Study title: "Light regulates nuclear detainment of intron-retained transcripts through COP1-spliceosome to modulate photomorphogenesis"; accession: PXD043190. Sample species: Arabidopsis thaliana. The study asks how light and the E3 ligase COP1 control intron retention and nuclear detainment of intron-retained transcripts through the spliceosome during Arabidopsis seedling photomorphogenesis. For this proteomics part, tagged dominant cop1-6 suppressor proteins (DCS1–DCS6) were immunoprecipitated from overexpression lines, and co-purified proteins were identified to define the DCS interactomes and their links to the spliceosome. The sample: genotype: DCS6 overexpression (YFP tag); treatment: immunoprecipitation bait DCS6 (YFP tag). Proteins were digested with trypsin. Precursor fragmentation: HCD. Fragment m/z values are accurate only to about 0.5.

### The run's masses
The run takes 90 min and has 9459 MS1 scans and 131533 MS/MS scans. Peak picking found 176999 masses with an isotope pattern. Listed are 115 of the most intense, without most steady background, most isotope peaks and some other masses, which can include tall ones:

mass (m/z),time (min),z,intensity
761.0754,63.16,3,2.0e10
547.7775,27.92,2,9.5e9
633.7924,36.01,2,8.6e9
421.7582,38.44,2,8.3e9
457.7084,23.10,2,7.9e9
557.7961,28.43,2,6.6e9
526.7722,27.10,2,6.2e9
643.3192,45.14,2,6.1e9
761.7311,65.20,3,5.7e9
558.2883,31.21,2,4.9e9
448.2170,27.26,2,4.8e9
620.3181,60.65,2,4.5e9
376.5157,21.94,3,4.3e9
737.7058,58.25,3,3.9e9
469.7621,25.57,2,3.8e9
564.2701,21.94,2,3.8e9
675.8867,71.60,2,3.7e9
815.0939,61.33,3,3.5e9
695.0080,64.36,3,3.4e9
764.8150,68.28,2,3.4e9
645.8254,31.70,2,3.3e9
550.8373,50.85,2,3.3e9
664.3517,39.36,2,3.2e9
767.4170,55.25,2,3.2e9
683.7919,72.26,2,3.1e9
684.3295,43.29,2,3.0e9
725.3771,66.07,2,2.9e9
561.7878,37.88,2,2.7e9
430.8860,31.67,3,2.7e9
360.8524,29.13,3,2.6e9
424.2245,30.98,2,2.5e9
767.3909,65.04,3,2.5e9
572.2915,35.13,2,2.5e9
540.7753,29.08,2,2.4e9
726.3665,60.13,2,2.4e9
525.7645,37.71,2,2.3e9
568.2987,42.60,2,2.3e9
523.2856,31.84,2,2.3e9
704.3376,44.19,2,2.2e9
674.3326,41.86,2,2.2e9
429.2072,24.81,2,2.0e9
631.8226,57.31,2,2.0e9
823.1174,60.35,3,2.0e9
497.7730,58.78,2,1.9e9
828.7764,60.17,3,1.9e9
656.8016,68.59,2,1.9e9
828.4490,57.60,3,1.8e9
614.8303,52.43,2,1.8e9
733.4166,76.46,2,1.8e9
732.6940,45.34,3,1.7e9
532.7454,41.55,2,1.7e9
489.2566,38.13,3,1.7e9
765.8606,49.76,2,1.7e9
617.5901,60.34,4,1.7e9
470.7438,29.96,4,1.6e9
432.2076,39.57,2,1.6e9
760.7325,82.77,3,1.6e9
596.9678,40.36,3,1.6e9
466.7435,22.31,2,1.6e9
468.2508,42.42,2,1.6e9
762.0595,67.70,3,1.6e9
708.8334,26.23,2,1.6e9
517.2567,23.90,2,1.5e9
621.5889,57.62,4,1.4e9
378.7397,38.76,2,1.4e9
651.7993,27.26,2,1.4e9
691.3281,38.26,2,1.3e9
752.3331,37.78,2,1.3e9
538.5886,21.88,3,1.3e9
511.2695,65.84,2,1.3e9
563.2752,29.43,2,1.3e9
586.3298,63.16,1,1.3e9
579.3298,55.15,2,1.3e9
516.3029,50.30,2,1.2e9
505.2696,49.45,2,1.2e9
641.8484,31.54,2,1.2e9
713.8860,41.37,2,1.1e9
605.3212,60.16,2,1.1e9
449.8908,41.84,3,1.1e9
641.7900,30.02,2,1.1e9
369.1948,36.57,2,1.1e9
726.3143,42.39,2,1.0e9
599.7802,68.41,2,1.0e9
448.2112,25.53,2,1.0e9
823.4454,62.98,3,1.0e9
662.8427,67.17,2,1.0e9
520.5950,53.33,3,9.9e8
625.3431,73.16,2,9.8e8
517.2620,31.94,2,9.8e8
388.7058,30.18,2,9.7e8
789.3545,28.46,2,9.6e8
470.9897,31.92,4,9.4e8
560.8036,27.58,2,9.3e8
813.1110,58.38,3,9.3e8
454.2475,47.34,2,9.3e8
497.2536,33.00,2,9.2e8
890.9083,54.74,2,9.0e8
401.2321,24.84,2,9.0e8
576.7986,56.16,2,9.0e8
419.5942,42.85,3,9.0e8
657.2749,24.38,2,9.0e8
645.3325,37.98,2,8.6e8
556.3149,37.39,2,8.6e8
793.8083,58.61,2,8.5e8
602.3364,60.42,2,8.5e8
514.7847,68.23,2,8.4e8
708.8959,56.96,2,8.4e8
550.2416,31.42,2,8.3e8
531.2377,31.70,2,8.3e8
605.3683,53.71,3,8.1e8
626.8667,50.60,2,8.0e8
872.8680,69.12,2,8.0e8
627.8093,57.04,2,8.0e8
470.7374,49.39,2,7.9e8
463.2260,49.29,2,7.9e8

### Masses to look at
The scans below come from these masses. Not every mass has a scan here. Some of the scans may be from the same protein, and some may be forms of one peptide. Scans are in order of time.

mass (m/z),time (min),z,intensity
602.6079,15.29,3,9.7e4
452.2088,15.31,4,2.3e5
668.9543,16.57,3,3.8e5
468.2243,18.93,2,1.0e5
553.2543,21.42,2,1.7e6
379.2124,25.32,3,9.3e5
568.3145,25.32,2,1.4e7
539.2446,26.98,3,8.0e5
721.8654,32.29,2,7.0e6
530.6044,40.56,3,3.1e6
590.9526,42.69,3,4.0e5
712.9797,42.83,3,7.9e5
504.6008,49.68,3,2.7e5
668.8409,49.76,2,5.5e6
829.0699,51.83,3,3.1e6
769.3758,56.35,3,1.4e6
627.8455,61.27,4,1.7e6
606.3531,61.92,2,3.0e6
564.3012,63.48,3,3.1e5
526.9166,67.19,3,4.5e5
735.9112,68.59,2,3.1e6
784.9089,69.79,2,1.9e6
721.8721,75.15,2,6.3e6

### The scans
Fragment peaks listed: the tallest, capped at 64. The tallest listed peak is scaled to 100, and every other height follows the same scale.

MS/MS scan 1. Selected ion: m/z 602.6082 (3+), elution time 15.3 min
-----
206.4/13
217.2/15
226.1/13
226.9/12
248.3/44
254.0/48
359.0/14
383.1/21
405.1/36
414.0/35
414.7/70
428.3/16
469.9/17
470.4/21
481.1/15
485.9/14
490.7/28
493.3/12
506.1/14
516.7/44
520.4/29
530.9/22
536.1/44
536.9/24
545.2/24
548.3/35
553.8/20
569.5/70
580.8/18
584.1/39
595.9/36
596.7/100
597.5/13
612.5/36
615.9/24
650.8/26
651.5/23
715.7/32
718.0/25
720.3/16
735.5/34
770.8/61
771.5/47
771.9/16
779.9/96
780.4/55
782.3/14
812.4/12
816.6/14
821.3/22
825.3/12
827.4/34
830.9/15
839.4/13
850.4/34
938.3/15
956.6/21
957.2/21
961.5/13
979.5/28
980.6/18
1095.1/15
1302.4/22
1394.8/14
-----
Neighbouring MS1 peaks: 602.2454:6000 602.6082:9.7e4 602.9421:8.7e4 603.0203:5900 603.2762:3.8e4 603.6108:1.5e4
Candidate peptides:
- RPGTGDKDEDDDKETK 99%
Marked peaks:
596.7	parent-18^3
779.9	b14^2
414.7	b8^2
770.8	b14-18^2
254.0	b2
248.3	y2
536.1	b10^2
584.1	b6
827.4	b8
735.5	y6
850.4	y7
715.7	b13^2
520.4	b14^3
490.7	y8^2
979.5	y8
651.5	b12^2
980.6	y8+i
469.9	b9-18^2
816.6	y15-18^2
226.1	a2
825.3	y15^2

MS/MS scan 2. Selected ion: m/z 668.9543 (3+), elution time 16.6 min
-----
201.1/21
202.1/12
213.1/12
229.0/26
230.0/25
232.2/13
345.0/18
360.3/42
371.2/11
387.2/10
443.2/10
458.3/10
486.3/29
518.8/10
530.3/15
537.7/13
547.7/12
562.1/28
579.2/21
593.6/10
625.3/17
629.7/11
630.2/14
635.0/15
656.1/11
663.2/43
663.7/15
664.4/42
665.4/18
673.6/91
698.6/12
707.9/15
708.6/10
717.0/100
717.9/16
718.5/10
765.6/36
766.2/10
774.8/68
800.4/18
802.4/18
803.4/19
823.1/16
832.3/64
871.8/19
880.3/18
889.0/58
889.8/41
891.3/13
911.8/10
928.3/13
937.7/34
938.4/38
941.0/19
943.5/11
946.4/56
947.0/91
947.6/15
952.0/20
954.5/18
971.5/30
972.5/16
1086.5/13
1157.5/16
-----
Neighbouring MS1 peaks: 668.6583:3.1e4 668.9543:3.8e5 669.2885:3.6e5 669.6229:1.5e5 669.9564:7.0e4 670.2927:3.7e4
Candidate peptides:
- IDNDDSSTADGNHTSDKGR 99%
Marked peaks:
717.0	y14^2
673.6	y13^2
774.8	y15^2
832.3	y16^2
889.0	y17^2
946.4	y18^2
360.3	y3
765.6	b15^2
971.5	y9
486.3	y9^2
562.1	y5
229.0	b2
201.1	a2
579.2	y11^2
800.4	y7
972.5	y9+i
1157.5	y11
630.2	y12^2
1086.5	y10
232.2	y2

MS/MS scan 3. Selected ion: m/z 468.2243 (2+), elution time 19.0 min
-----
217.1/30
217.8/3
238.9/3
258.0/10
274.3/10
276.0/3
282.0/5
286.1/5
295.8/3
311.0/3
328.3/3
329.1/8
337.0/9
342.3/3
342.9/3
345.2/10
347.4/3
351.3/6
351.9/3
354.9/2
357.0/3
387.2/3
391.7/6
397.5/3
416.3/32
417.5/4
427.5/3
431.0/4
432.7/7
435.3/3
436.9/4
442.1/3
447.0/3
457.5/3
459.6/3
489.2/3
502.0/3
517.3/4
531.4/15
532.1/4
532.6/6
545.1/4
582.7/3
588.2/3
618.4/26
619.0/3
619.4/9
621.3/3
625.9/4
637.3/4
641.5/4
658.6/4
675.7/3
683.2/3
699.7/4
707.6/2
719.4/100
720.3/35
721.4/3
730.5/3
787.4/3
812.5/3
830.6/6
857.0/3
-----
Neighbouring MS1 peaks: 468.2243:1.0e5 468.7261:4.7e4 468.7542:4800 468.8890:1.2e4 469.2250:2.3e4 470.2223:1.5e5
Candidate peptides:
- SETSDAAVR 99%
Marked peaks:
719.4	y7
720.3	y7+i
416.3	y4
217.1	b2
618.4	y6
531.4	y5
345.2	y3
274.3	y2
387.2	b4-18

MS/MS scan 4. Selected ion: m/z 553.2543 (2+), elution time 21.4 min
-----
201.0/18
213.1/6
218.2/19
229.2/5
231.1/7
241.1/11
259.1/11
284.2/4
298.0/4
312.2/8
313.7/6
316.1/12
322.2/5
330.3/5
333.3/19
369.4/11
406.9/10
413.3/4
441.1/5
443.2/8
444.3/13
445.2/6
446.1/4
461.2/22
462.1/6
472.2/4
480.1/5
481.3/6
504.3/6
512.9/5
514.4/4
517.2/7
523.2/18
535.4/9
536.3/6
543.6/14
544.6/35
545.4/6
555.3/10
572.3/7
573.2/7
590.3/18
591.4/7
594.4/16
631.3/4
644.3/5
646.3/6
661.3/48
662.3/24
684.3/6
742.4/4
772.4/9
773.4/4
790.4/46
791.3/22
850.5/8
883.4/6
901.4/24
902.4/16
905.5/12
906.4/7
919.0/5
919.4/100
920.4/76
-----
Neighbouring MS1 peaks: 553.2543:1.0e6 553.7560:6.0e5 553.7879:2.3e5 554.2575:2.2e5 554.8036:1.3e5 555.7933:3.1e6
Candidate peptides:
- SVEEAEQDAK 99%
Marked peaks:
919.4	y8
661.3	y6
790.4	y7
544.6	parent-18^2
901.4	y8-18
662.3	y6+i
791.3	y7+i
461.2	y4
218.2	y2
333.3	y3
590.3	y5
201.0	y2-17
444.3	y4-17
316.1	b3
772.4	y7-18
443.2	y4-18
591.4	y5+i
573.2	y5-17
572.3	y5-18
462.1	y4+i
644.3	y6-17

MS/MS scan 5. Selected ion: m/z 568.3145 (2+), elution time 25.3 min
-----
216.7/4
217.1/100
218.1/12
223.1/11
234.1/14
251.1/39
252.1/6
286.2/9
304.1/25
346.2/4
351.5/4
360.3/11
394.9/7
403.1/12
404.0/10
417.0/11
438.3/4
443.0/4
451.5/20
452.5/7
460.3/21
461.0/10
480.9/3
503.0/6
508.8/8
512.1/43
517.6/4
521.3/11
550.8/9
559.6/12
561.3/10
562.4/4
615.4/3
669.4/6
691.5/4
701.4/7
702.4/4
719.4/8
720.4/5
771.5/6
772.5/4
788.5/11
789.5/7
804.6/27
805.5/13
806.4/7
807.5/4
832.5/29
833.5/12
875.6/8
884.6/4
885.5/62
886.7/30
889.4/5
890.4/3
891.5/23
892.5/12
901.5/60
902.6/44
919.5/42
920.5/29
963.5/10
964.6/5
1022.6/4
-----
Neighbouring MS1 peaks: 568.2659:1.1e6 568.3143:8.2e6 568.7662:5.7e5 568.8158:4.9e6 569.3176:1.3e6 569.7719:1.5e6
Candidate peptides:
- LHNRPTISPT 99%
Marked peaks:
217.1	y2
885.5	y8
901.5	b8-18
902.6	b8-18+i
512.1	y9^2
919.5	b8
251.1	b2
886.7	y8+i
832.5	b7
920.5	b8+i
304.1	y3
891.5	a8
460.3	b8^2
234.1	b2-17
833.5	b7+i
559.6	parent-18^2
360.3	b6^2
521.3	b4
223.1	a2
286.2	y3-18
719.4	b6
701.4	b6-18
771.5	y7
1022.6	y9
772.5	y7+i
615.4	y6

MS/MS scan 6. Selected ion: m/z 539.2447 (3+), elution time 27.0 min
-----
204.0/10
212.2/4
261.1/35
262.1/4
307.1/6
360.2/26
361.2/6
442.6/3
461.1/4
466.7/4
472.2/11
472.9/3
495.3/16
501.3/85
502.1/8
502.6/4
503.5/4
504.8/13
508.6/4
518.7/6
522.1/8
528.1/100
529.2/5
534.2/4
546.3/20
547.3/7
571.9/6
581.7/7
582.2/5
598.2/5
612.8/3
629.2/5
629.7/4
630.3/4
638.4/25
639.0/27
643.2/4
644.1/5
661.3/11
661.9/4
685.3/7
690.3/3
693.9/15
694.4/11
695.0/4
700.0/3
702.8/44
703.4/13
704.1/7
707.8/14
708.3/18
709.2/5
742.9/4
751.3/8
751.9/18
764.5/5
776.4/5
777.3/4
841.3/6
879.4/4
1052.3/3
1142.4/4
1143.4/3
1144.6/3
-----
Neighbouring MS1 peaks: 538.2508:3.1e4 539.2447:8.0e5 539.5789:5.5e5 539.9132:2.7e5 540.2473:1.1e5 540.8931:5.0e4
Candidate peptides:
- NPELRDDDDGEVGGK 99%
Marked peaks:
501.3	y14^3
702.8	y13^2
261.1	y3
360.2	y4
638.4	y12^2
546.3	y6
708.3	b6-17
693.9	y13-18^2
472.2	y5-17
661.3	y7
204.0	y2
751.3	y14^2
581.7	y11^2
547.3	y6+i
361.2	y4+i
709.2	b6-17+i
776.4	y8
212.2	b2

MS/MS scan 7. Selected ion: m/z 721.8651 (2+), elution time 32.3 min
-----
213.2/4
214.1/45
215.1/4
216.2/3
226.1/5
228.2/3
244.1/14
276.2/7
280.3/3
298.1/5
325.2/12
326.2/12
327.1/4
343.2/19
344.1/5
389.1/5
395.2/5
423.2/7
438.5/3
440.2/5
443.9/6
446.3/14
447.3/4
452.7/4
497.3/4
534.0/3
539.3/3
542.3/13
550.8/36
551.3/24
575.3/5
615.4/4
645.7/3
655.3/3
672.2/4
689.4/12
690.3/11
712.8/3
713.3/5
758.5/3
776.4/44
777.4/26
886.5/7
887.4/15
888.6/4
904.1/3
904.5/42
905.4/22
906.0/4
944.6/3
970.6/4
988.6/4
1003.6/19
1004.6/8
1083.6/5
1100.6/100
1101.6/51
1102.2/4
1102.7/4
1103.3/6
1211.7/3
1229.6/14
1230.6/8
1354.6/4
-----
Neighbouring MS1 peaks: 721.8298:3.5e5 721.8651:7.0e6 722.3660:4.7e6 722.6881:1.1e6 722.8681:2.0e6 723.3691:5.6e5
Candidate peptides:
- VNEPVQSNEGLTR 99%
Marked peaks:
1100.6	y10
1101.6	y10+i
214.1	b2
776.4	y7
904.5	y8
550.8	y10^2
777.4	y7+i
905.4	y8+i
343.2	b3
1003.6	y9
887.4	y8-17
1229.6	y11
446.3	y4
542.3	y10-18^2 or y10-17^2
326.2	b3-17
325.2	b3-18
689.4	y6
1230.6	y11+i
1004.6	y9+i
276.2	y2
886.5	y8-18
423.2	b4-17
440.2	b4
575.3	y5
1083.6	y10-17
888.6	y8-17+i
452.7	y8^2
615.4	y11^2
447.3	y4+i
1211.7	y11-18
539.3	b5
712.8	parent-18^2
758.5	y7-18

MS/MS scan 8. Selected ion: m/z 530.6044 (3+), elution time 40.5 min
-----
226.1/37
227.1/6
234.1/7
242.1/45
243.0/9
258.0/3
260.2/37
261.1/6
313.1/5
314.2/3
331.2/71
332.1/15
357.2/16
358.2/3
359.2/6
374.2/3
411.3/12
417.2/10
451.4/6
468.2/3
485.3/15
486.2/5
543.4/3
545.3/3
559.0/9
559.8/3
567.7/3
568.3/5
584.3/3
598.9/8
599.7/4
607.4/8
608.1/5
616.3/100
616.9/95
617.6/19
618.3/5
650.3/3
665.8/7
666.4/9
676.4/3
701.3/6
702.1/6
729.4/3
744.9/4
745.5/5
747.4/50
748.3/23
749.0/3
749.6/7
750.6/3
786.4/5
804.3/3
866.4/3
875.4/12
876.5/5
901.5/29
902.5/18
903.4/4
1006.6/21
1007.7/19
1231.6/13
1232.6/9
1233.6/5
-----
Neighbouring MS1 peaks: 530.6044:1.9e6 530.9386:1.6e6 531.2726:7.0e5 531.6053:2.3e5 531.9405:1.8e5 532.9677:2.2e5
Candidate peptides:
- TSAVPQMKPGFDPSK 99%
Marked peaks:
616.3	y11^2
331.2	y3
747.4	y7
242.1	b3-18
260.2	b3
748.3	y7+i
1006.6	y9
1231.6	y11
875.4	y8
411.3	y11^3
559.0	y10-18^2
1232.6	y11+i
607.4	y11-18^2
234.1	y2
665.8	y12^2
701.3	y13^2
359.2	b4
876.5	y8+i
313.1	y3-18
744.9	y14^2
567.7	y10^2
650.3	y6
729.4	y7-18
584.3	b6
374.2	y7^2

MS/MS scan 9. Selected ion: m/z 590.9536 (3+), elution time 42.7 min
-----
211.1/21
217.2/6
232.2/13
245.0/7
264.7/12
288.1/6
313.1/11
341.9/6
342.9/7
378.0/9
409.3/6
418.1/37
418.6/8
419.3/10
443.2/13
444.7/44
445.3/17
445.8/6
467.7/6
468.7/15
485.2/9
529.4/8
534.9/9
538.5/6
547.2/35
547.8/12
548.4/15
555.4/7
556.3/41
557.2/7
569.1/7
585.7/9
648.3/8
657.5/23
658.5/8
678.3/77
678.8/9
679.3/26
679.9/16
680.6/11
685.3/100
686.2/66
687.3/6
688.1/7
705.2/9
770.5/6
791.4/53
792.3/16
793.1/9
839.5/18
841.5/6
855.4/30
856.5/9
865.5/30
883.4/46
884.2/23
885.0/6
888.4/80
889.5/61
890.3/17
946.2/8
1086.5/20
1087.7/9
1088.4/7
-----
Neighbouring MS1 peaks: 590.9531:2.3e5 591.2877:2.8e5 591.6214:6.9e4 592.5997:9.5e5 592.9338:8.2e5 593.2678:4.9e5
Candidate peptides:
- GRDNLEPTPLMEGEGR 99%
Marked peaks:
685.3	b6
888.4	y8
678.3	y6
791.4	y7
883.4	b8
444.7	y8^2
556.3	b5
418.1	y4
547.2	y5
1086.5	y10
792.3	y7+i
232.2	y2
443.2	b4
1087.7	y10+i
534.9	y10-18^2
557.2	b5+i
538.5	b10-18^2

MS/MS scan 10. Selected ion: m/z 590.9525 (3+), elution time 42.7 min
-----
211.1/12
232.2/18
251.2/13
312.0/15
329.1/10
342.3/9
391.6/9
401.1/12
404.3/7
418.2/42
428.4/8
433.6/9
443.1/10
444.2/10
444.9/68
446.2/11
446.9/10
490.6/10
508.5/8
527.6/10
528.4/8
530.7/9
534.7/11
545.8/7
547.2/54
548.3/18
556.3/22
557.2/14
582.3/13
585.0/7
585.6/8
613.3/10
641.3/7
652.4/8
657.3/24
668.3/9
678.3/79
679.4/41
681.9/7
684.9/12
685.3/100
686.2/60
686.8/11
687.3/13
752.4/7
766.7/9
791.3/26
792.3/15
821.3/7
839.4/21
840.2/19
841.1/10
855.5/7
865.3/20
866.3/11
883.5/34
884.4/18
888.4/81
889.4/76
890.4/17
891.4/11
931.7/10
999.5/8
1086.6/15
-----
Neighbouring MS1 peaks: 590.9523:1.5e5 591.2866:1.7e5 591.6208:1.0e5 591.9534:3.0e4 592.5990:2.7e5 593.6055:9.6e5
The same precursor as scan 9 and at about the same time. Recurring here: that scan's y2, y4, y5, y6, y7, y8, y8^2 and y10.
Candidate peptides:
- GRDNLEPTPLMEGEGR 99%
Marked peaks:
685.3	b6
888.4	y8
678.3	y6
444.9	y8^2
547.2	y5
418.2	y4
679.4	y6+i
883.5	b8
791.3	y7
657.3	a6
556.3	b5
232.2	y2
548.3	y5+i
884.4	b8+i
792.3	y7+i
1086.6	y10
443.1	b4
329.1	b3
391.6	b7^2
668.3	b6-17 or b12-18^2
585.0	parent-18^3

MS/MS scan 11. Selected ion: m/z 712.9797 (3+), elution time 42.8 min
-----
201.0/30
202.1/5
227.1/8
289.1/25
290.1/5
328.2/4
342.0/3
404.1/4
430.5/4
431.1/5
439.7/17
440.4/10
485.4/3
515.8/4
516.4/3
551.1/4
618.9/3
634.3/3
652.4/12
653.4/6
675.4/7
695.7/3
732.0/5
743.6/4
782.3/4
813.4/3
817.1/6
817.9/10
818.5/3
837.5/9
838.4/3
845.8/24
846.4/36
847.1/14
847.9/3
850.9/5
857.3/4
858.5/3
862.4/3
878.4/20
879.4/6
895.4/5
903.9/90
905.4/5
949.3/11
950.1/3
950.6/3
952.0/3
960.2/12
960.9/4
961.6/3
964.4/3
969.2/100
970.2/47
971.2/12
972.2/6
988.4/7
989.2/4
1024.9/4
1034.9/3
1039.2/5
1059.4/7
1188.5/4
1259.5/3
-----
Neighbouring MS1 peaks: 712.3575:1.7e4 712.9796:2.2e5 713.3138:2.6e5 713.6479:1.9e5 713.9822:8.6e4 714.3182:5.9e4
Candidate peptides:
- AEMDGGNLREDAPETFDNR 99%
Marked peaks:
969.2	y17^2
903.9	y16^2
846.4	y15^2
201.0	b2
289.1	y2
878.4	y7
439.7	y7^2
652.4	y5
960.2	y17-18^2
949.3	y8
879.4	y7+i
653.4	y5+i
732.0	y12^2
743.6	b14^2
1188.5	b11
404.1	y3
1259.5	b12
634.3	y5-18

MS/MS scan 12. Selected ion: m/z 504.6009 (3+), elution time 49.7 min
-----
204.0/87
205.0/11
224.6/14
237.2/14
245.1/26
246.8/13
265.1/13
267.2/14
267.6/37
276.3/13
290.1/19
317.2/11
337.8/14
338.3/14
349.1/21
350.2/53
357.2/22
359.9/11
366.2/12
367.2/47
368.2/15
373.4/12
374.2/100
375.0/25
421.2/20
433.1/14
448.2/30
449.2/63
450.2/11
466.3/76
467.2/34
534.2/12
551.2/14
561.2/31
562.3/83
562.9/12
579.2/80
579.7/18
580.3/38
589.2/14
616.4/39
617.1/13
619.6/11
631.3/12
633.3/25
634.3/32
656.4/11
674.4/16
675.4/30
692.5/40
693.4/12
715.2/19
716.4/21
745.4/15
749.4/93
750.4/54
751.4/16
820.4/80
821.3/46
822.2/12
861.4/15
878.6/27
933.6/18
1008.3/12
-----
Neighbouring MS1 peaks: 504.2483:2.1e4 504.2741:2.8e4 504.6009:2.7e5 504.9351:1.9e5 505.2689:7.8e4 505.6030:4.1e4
Candidate peptides:
- QTHVILADEMGLGK 99%
Marked peaks:
374.2	y4
749.4	y7
204.0	y2
820.4	y8
579.2	b5
466.3	b4
750.4	y7+i
367.2	b3
821.3	y8+i
692.5	y13^2 or b6
634.3	y6
448.2	b4-18
878.6	b8
375.0	y4+i
357.2	y4-17
349.1	b3-18
290.1	b5^2
933.6	y9
674.4	b6-18 or b13-18^2
368.2	b3+i
373.4	b7-18^2
317.2	y3

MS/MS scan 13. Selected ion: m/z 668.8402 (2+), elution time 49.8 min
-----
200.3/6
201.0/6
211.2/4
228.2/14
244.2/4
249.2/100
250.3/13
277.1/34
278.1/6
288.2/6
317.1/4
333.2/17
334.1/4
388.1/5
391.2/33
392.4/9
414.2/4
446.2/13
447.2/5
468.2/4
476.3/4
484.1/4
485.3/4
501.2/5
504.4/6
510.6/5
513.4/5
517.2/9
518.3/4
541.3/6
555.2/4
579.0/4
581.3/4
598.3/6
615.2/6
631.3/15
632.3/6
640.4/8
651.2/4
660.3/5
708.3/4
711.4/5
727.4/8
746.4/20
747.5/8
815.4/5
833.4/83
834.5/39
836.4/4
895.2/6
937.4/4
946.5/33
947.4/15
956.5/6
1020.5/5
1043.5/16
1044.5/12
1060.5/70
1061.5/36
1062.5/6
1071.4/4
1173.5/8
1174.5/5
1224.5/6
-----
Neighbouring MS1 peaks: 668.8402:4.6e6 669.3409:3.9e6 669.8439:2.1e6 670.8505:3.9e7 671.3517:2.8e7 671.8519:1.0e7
Candidate peptides:
- YLNLSDNALGEK 99%
Marked peaks:
249.2	a2
833.4	y8
1060.5	y10
834.5	y8+i
277.1	b2
391.2	b3
946.5	y9
746.4	y7
333.2	y3
1043.5	b10-18 or y10-17
631.3	y6
947.4	y9+i
446.2	y4
517.2	y5
747.5	y7+i
632.3	y6+i
504.4	b4
447.2	y4+i
815.4	y8-18
518.3	y5+i
476.3	a4

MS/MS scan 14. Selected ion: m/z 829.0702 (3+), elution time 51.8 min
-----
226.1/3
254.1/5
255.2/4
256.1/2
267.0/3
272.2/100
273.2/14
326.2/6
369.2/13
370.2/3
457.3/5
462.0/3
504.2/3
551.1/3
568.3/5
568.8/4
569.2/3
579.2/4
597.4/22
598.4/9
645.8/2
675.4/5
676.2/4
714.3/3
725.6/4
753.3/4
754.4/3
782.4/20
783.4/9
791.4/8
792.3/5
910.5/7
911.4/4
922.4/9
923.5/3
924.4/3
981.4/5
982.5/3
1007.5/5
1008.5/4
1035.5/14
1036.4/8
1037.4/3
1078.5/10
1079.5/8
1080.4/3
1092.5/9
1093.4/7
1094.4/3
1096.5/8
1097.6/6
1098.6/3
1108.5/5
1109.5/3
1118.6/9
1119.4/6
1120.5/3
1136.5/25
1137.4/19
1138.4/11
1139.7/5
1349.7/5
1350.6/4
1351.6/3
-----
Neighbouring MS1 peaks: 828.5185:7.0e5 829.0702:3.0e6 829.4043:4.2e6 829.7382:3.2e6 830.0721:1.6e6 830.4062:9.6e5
Candidate peptides:
- MYQRPDMITPGVDAQGQPLDPR 99%
Marked peaks:
272.2	y2
1136.5	b9
597.4	y5
782.4	y7
1137.4	b9+i
1035.5	b8
369.2	y3-18
1078.5	y10-18
1118.6	b9-18
922.4	b7
783.4	y7+i
791.4	b6
1096.5	y10
1079.5	y10-18+i
1036.4	b8+i
910.5	y8
1097.6	y10+i
254.1	y2-18
1349.7	y13
675.4	y13^2
792.3	b6+i
1007.5	a8
981.4	y9
911.4	y8+i
579.2	b4
568.8	b9^2
1350.6	y13+i
923.5	b7+i
982.5	y9+i
267.0	a2
645.8	b11^2

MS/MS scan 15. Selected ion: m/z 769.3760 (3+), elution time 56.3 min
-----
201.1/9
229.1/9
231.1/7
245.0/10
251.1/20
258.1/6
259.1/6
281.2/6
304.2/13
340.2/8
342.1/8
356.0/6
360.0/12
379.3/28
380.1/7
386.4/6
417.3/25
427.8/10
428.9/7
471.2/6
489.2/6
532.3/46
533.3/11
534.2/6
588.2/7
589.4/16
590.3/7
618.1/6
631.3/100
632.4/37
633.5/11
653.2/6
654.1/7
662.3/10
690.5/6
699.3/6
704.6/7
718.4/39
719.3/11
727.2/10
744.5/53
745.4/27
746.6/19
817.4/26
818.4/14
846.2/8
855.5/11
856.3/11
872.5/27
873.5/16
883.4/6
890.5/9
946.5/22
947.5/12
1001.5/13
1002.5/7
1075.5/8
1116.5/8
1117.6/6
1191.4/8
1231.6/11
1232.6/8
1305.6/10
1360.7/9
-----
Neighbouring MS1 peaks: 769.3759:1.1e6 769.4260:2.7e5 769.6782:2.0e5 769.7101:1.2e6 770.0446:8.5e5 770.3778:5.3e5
Candidate peptides:
- LHQPIEVEEDDEQIVDLER 99%
Marked peaks:
631.3	y5
744.5	y6
532.3	y4
718.4	b6
632.4	y5+i
379.3	b3
872.5	y7
817.4	b7
417.3	y3
946.5	b8
251.1	b2
873.5	y7+i
589.4	b5
818.4	b7+i
304.2	y2
1001.5	y8
947.5	b8+i
360.0	b6^2
533.3	y4+i
719.3	b6+i
1231.6	y10
855.5	y7-17
1305.6	b11
1360.7	y11
1075.5	b9
1116.5	y9
1232.6	y10+i
1002.5	y8+i
590.3	b5+i
380.1	b3+i
1117.6	y9+i
653.2	b11^2
690.5	a6

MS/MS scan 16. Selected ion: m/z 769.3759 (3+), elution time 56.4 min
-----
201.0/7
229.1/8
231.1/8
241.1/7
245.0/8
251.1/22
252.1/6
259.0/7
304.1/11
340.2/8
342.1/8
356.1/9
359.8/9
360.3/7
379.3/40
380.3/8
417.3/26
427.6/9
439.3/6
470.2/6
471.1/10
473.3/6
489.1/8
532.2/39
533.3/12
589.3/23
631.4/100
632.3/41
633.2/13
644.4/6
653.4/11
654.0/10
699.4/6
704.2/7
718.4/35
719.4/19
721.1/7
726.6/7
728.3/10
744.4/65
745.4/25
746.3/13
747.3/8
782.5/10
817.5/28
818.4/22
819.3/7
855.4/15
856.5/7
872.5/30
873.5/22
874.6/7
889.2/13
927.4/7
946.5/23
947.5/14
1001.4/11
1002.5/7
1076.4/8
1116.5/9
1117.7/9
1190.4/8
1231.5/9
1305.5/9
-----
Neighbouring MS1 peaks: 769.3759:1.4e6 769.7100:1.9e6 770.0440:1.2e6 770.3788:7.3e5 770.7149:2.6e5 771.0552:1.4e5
Same precursor as scan 15 and at about the same time. Shared peaks include that scan's y3, y4, y5, y6, y7, y8, y9 and y10.
Candidate peptides:
- LHQPIEVEEDDEQIVDLER 99%
Marked peaks:
631.4	y5
744.4	y6
632.3	y5+i
379.3	b3
532.2	y4
718.4	b6
872.5	y7
817.5	b7
417.3	y3
946.5	b8
589.3	b5
251.1	b2
719.4	b6+i
855.4	y7-17
947.5	b8+i
533.3	y4+i
304.1	y2
653.4	b11^2
1001.4	y8
1116.5	y9
1305.5	b11
359.8	b6^2
1231.5	y10
380.3	b3+i
856.5	y7-17+i
1002.5	y8+i
644.4	b11-18^2

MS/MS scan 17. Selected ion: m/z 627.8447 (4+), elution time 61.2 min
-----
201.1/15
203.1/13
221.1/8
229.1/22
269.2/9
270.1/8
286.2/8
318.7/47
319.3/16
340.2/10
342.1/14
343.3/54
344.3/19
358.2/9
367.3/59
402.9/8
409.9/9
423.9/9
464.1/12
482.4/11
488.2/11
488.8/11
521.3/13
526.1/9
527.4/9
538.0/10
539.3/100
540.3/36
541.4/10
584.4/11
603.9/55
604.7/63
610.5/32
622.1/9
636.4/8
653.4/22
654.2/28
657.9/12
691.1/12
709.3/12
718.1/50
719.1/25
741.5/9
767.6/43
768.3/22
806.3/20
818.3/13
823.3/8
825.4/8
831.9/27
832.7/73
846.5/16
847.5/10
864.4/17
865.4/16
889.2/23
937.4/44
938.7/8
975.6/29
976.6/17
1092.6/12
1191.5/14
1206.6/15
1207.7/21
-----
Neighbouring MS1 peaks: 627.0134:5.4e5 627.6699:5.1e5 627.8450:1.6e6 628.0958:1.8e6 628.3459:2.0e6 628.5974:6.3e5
Candidate peptides:
- ERPVGPPLEVEVPFRPPPGDPVK 99%
Marked peaks:
539.3	b5
367.3	b7^2
603.9	y11^2
343.3	y3
718.1	y13^2
318.7	b6^2
937.4	y17^2
767.6	y14^2
540.3	b5+i
975.6	b9
831.9	y15^2
653.4	y12^2
806.3	y8
976.6	b9+i
846.5	b8
1206.6	y11
521.3	b5-18
1092.6	y10-17
709.3	y7
482.4	b4
488.2	b9^2
538.0	b10^2
847.5	b8+i
423.9	b8^2
269.2	b2-17
636.4	b6
286.2	b2

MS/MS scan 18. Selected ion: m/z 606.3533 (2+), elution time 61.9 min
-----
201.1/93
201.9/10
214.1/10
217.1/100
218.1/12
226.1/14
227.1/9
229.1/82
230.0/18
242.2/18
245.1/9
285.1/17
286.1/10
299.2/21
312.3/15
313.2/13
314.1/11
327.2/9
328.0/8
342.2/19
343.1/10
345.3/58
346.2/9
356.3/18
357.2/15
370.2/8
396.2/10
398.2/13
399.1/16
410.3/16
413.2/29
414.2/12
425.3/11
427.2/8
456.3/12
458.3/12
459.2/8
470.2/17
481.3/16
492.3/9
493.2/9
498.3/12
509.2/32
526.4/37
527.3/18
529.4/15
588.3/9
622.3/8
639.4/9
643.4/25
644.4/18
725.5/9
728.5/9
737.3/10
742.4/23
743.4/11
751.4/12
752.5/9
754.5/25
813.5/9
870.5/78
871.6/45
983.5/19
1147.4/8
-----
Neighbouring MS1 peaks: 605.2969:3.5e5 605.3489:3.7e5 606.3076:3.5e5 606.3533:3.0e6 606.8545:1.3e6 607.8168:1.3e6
Candidate peptides:
- DLIGAVNAIKPT 99%
Marked peaks:
217.1	y2
201.1	a2
229.1	b2
870.5	y9
345.3	y3
871.6	y9+i
643.4	y6
754.5	b8
742.4	y7
983.5	y10
342.2	b3
470.2	b5
399.1	b4
529.4	y5
458.3	y4
743.4	y7+i
737.3	b8-17
327.2	y3-18
813.5	y8
492.3	y10^2

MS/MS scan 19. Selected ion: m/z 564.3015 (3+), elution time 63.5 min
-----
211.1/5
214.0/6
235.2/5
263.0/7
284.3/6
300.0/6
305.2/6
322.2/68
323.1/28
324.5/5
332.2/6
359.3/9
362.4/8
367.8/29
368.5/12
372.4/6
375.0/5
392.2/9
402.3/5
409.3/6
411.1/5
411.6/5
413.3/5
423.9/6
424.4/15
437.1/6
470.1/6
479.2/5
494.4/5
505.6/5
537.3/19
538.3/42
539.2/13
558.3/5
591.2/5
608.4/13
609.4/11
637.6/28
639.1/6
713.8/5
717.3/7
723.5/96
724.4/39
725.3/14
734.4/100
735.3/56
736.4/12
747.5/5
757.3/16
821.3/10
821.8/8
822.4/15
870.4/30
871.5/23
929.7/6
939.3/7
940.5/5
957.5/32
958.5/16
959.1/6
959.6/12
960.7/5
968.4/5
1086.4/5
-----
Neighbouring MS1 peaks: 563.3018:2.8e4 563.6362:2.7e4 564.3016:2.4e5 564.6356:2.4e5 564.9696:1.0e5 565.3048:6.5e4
Candidate peptides:
- GRPIIADFSPVTDFR 99%
Marked peaks:
734.4	y6
723.5	b7
322.2	y2
735.3	y6+i
538.3	y4
724.4	b7+i
957.5	b9
870.4	b8
367.8	y6^2
537.3	b5
958.5	b9+i
424.4	b4
608.4	b6
539.2	y4+i
821.3	y7
362.4	b7^2
717.3	y6-17
437.1	y3
214.0	b2
411.1	y7^2
968.4	y8

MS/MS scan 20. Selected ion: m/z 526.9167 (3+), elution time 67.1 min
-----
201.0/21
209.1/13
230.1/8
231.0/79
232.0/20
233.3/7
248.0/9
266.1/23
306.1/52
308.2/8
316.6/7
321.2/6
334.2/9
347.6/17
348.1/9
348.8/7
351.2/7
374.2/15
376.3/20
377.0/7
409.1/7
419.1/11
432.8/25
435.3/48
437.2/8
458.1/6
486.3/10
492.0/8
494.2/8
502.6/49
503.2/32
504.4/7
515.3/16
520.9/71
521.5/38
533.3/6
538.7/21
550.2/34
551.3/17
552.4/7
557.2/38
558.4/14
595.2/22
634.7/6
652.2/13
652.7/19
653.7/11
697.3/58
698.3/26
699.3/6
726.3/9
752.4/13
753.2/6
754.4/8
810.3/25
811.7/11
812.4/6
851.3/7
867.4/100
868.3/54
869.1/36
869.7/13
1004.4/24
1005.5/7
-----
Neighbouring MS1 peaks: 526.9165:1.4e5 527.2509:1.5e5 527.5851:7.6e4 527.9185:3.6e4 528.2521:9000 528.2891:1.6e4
Candidate peptides:
- QFDIAHGLFDEMR 99%
Marked peaks:
867.4	y7
520.9	parent-18^3
697.3	y5
868.3	y7+i
306.1	y2
502.6	y8^2
435.3	y3
550.2	y4
698.3	y5+i
432.8	b8-18^2
810.3	y6
1004.4	y8
595.2	y10^2
538.7	y9^2
376.3	b7-18^2
652.7	y11^2
347.6	b6-18^2
515.3	b9^2
374.2	b3-17
486.3	b4-18
726.3	y12^2
1005.5	y8+i

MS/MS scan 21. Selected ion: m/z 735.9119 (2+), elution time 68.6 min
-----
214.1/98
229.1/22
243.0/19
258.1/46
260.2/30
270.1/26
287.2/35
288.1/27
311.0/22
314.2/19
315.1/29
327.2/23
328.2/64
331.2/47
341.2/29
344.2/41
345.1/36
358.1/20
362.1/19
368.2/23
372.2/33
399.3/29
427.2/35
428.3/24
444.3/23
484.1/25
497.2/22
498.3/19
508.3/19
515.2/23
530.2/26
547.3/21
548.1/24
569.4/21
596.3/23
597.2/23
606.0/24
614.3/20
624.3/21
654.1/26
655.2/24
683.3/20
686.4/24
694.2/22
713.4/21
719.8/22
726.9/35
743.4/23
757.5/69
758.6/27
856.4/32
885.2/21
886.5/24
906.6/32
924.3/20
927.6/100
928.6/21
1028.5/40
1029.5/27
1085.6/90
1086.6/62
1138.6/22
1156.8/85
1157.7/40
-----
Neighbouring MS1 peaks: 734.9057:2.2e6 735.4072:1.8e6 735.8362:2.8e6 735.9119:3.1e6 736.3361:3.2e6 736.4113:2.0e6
Candidate peptides:
- GAGEAGTGIAELIALK 99%
Marked peaks:
927.6	y9
1085.6	y11
1156.8	y12
757.5	y7
1086.6	y11+i
331.2	y3
1157.7	y12+i
1028.5	y10
726.9	parent-18^2
260.2	y2
315.1	b4
1029.5	y10+i
758.6	y7+i
686.4	y6
368.2	b5-18
444.3	y4
1138.6	y12-18
928.6	y9+i
358.1	a5
314.2	y3-17

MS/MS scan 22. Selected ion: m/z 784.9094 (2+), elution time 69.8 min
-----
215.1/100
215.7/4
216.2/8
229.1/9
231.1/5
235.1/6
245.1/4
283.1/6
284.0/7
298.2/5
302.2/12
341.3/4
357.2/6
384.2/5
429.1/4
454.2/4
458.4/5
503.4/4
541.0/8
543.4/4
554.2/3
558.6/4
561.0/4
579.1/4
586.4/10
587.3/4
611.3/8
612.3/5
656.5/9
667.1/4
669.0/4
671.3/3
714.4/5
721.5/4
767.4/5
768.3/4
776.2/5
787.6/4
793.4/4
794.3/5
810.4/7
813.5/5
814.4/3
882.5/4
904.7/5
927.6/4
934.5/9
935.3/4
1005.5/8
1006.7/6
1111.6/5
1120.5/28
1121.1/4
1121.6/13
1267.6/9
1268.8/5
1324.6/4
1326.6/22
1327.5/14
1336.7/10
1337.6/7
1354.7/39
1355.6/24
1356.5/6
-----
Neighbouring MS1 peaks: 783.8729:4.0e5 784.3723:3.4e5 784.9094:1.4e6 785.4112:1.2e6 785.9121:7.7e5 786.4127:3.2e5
Candidate peptides:
- FYSGRPIIADFSPV 99%
Marked peaks:
215.1	y2
1354.7	b12
1120.5	b10
1355.6	b12+i
1326.6	a12
302.2	y3
586.4	y11^2
1336.7	b12-18
934.5	b8
1267.6	b11
611.3	b5
1005.5	b9
283.1	a2
793.4	a7
935.3	b8+i

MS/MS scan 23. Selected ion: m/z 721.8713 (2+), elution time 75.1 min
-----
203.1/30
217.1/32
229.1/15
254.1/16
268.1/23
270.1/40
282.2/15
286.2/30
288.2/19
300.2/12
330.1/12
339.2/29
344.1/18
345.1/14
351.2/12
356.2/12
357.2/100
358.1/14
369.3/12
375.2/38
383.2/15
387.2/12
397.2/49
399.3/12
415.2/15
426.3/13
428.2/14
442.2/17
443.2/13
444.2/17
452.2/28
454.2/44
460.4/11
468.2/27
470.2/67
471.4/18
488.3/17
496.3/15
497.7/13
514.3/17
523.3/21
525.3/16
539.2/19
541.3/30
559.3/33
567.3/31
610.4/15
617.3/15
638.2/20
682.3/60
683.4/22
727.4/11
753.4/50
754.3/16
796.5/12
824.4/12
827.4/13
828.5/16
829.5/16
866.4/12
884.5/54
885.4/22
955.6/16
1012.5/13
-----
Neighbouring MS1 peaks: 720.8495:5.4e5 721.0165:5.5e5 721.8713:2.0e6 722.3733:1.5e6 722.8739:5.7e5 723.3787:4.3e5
Candidate peptides:
- DTASIAPAVEGIDAL 99%
Marked peaks:
357.2	b4-18
470.2	b5-18
884.5	y9
270.1	b3-18
375.2	b4
559.3	b6
217.1	b2
203.1	y2
541.3	b6-18
885.4	y9+i
288.2	b3
488.3	y5 or b5
955.6	y10 or b10
617.3	y6
358.1	b4-18+i
1012.5	b11
866.4	y9-18
727.4	b8

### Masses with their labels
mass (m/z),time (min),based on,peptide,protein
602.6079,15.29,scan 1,RPGTGDKDEDDDKETK,VIP1
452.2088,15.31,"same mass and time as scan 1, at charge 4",RPGTGDKDEDDDKETK,VIP1
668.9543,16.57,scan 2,IDNDDSSTADGNHTSDKGR,MEBL
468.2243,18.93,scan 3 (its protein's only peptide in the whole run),SETSDAAVR,hypothetical protein (A0A654FL43) (rests on one peptide)
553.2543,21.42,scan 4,SVEEAEQDAK,RANGAP1
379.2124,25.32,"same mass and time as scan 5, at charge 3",LHNRPTISPT,U2AF35A (or a close relative)
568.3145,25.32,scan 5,LHNRPTISPT,U2AF35A (or a close relative)
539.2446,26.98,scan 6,NPELRDDDDGEVGGK,GATC
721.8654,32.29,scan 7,VNEPVQSNEGLTR,VIP1
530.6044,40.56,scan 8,TSAVPQMKPGFDPSK,At2g37660
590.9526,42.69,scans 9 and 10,GRDNLEPTPLMEGEGR,PKL
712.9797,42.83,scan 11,AEMDGGNLREDAPETFDNR,GATC
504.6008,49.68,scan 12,QTHVILADEMGLGK,PKL
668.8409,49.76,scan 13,YLNLSDNALGEK,RANGAP1
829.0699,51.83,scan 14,MYQRPDMITPGVDAQGQPLDPR,U2AF35A
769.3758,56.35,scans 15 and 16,LHQPIEVEEDDEQIVDLER,MEBL
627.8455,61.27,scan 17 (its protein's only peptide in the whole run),ERPVGPPLEVEVPFRPPPGDPVK,VIP4 (rests on one peptide)
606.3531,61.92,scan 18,DLIGAVNAIKPT,NADP-ME2
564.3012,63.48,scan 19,GRPIIADFSPVTDFR,U2AF35A (or a close relative)
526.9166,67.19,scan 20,QFDIAHGLFDEMR,At5g39980
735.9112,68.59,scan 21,GAGEAGTGIAELIALK,NADP-ME2 (or a close relative)
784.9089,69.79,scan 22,FYSGRPIIADFSPV,U2AF35A (or a close relative)
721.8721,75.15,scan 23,DTASIAPAVEGIDAL,At2g37660

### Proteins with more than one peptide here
- Scans 1 and 7: 2 peptides of Inositol hexakisphosphate and diphosphoinositol-pentakisphosphate kinase VIP1 (VIP1, F4J8C6). These scans cover residues 337-349 and 841-856 of its 1050 residues.
- Scans 2, 15 and 16: 2 peptides of Membrane protein of ER body-like protein (MEBL, Q8LPT3). These scans cover residues 17-35 and 421-439 of its 761 residues.
- Scans 4 and 13: 2 peptides of RAN GTPase-activating protein 1 (RANGAP1, Q9LE82). These scans cover residues 50-59 and 213-224 of its 535 residues.
- Scans 5, 14, 19 and 22: 4 peptides of Splicing factor U2af small subunit A (U2AF35A, Q9S709). These scans cover residues 36-45, 51-72 and 133-150 of its 296 residues. 3 of the peptides could also come from a close relative.
- Scans 6 and 11: 2 peptides of Glutamyl-tRNA(Gln) amidotransferase subunit C, chloroplastic/mitochondrial (GATC, A0A7G2F5J0). These scans cover residues 56-70 and 848-866 of its 890 residues.
- Scans 8 and 23: 2 peptides of Uncharacterized protein At2g37660, chloroplastic (At2g37660, O80934). These scans cover residues 131-145 and 149-163 of its 325 residues.
- Scans 9, 10 and 12: 2 peptides of CHD3-type chromatin-remodeling factor PICKLE (PKL, Q9S775). These scans cover residues 291-304 and 931-946 of its 1384 residues.
- Scans 18 and 21: 2 peptides of NADP-dependent malic enzyme 2 (NADP-ME2, Q9LYG3). These scans cover residues 335-350 and 399-410 of its 588 residues. 1 of the peptides could also come from a close relative.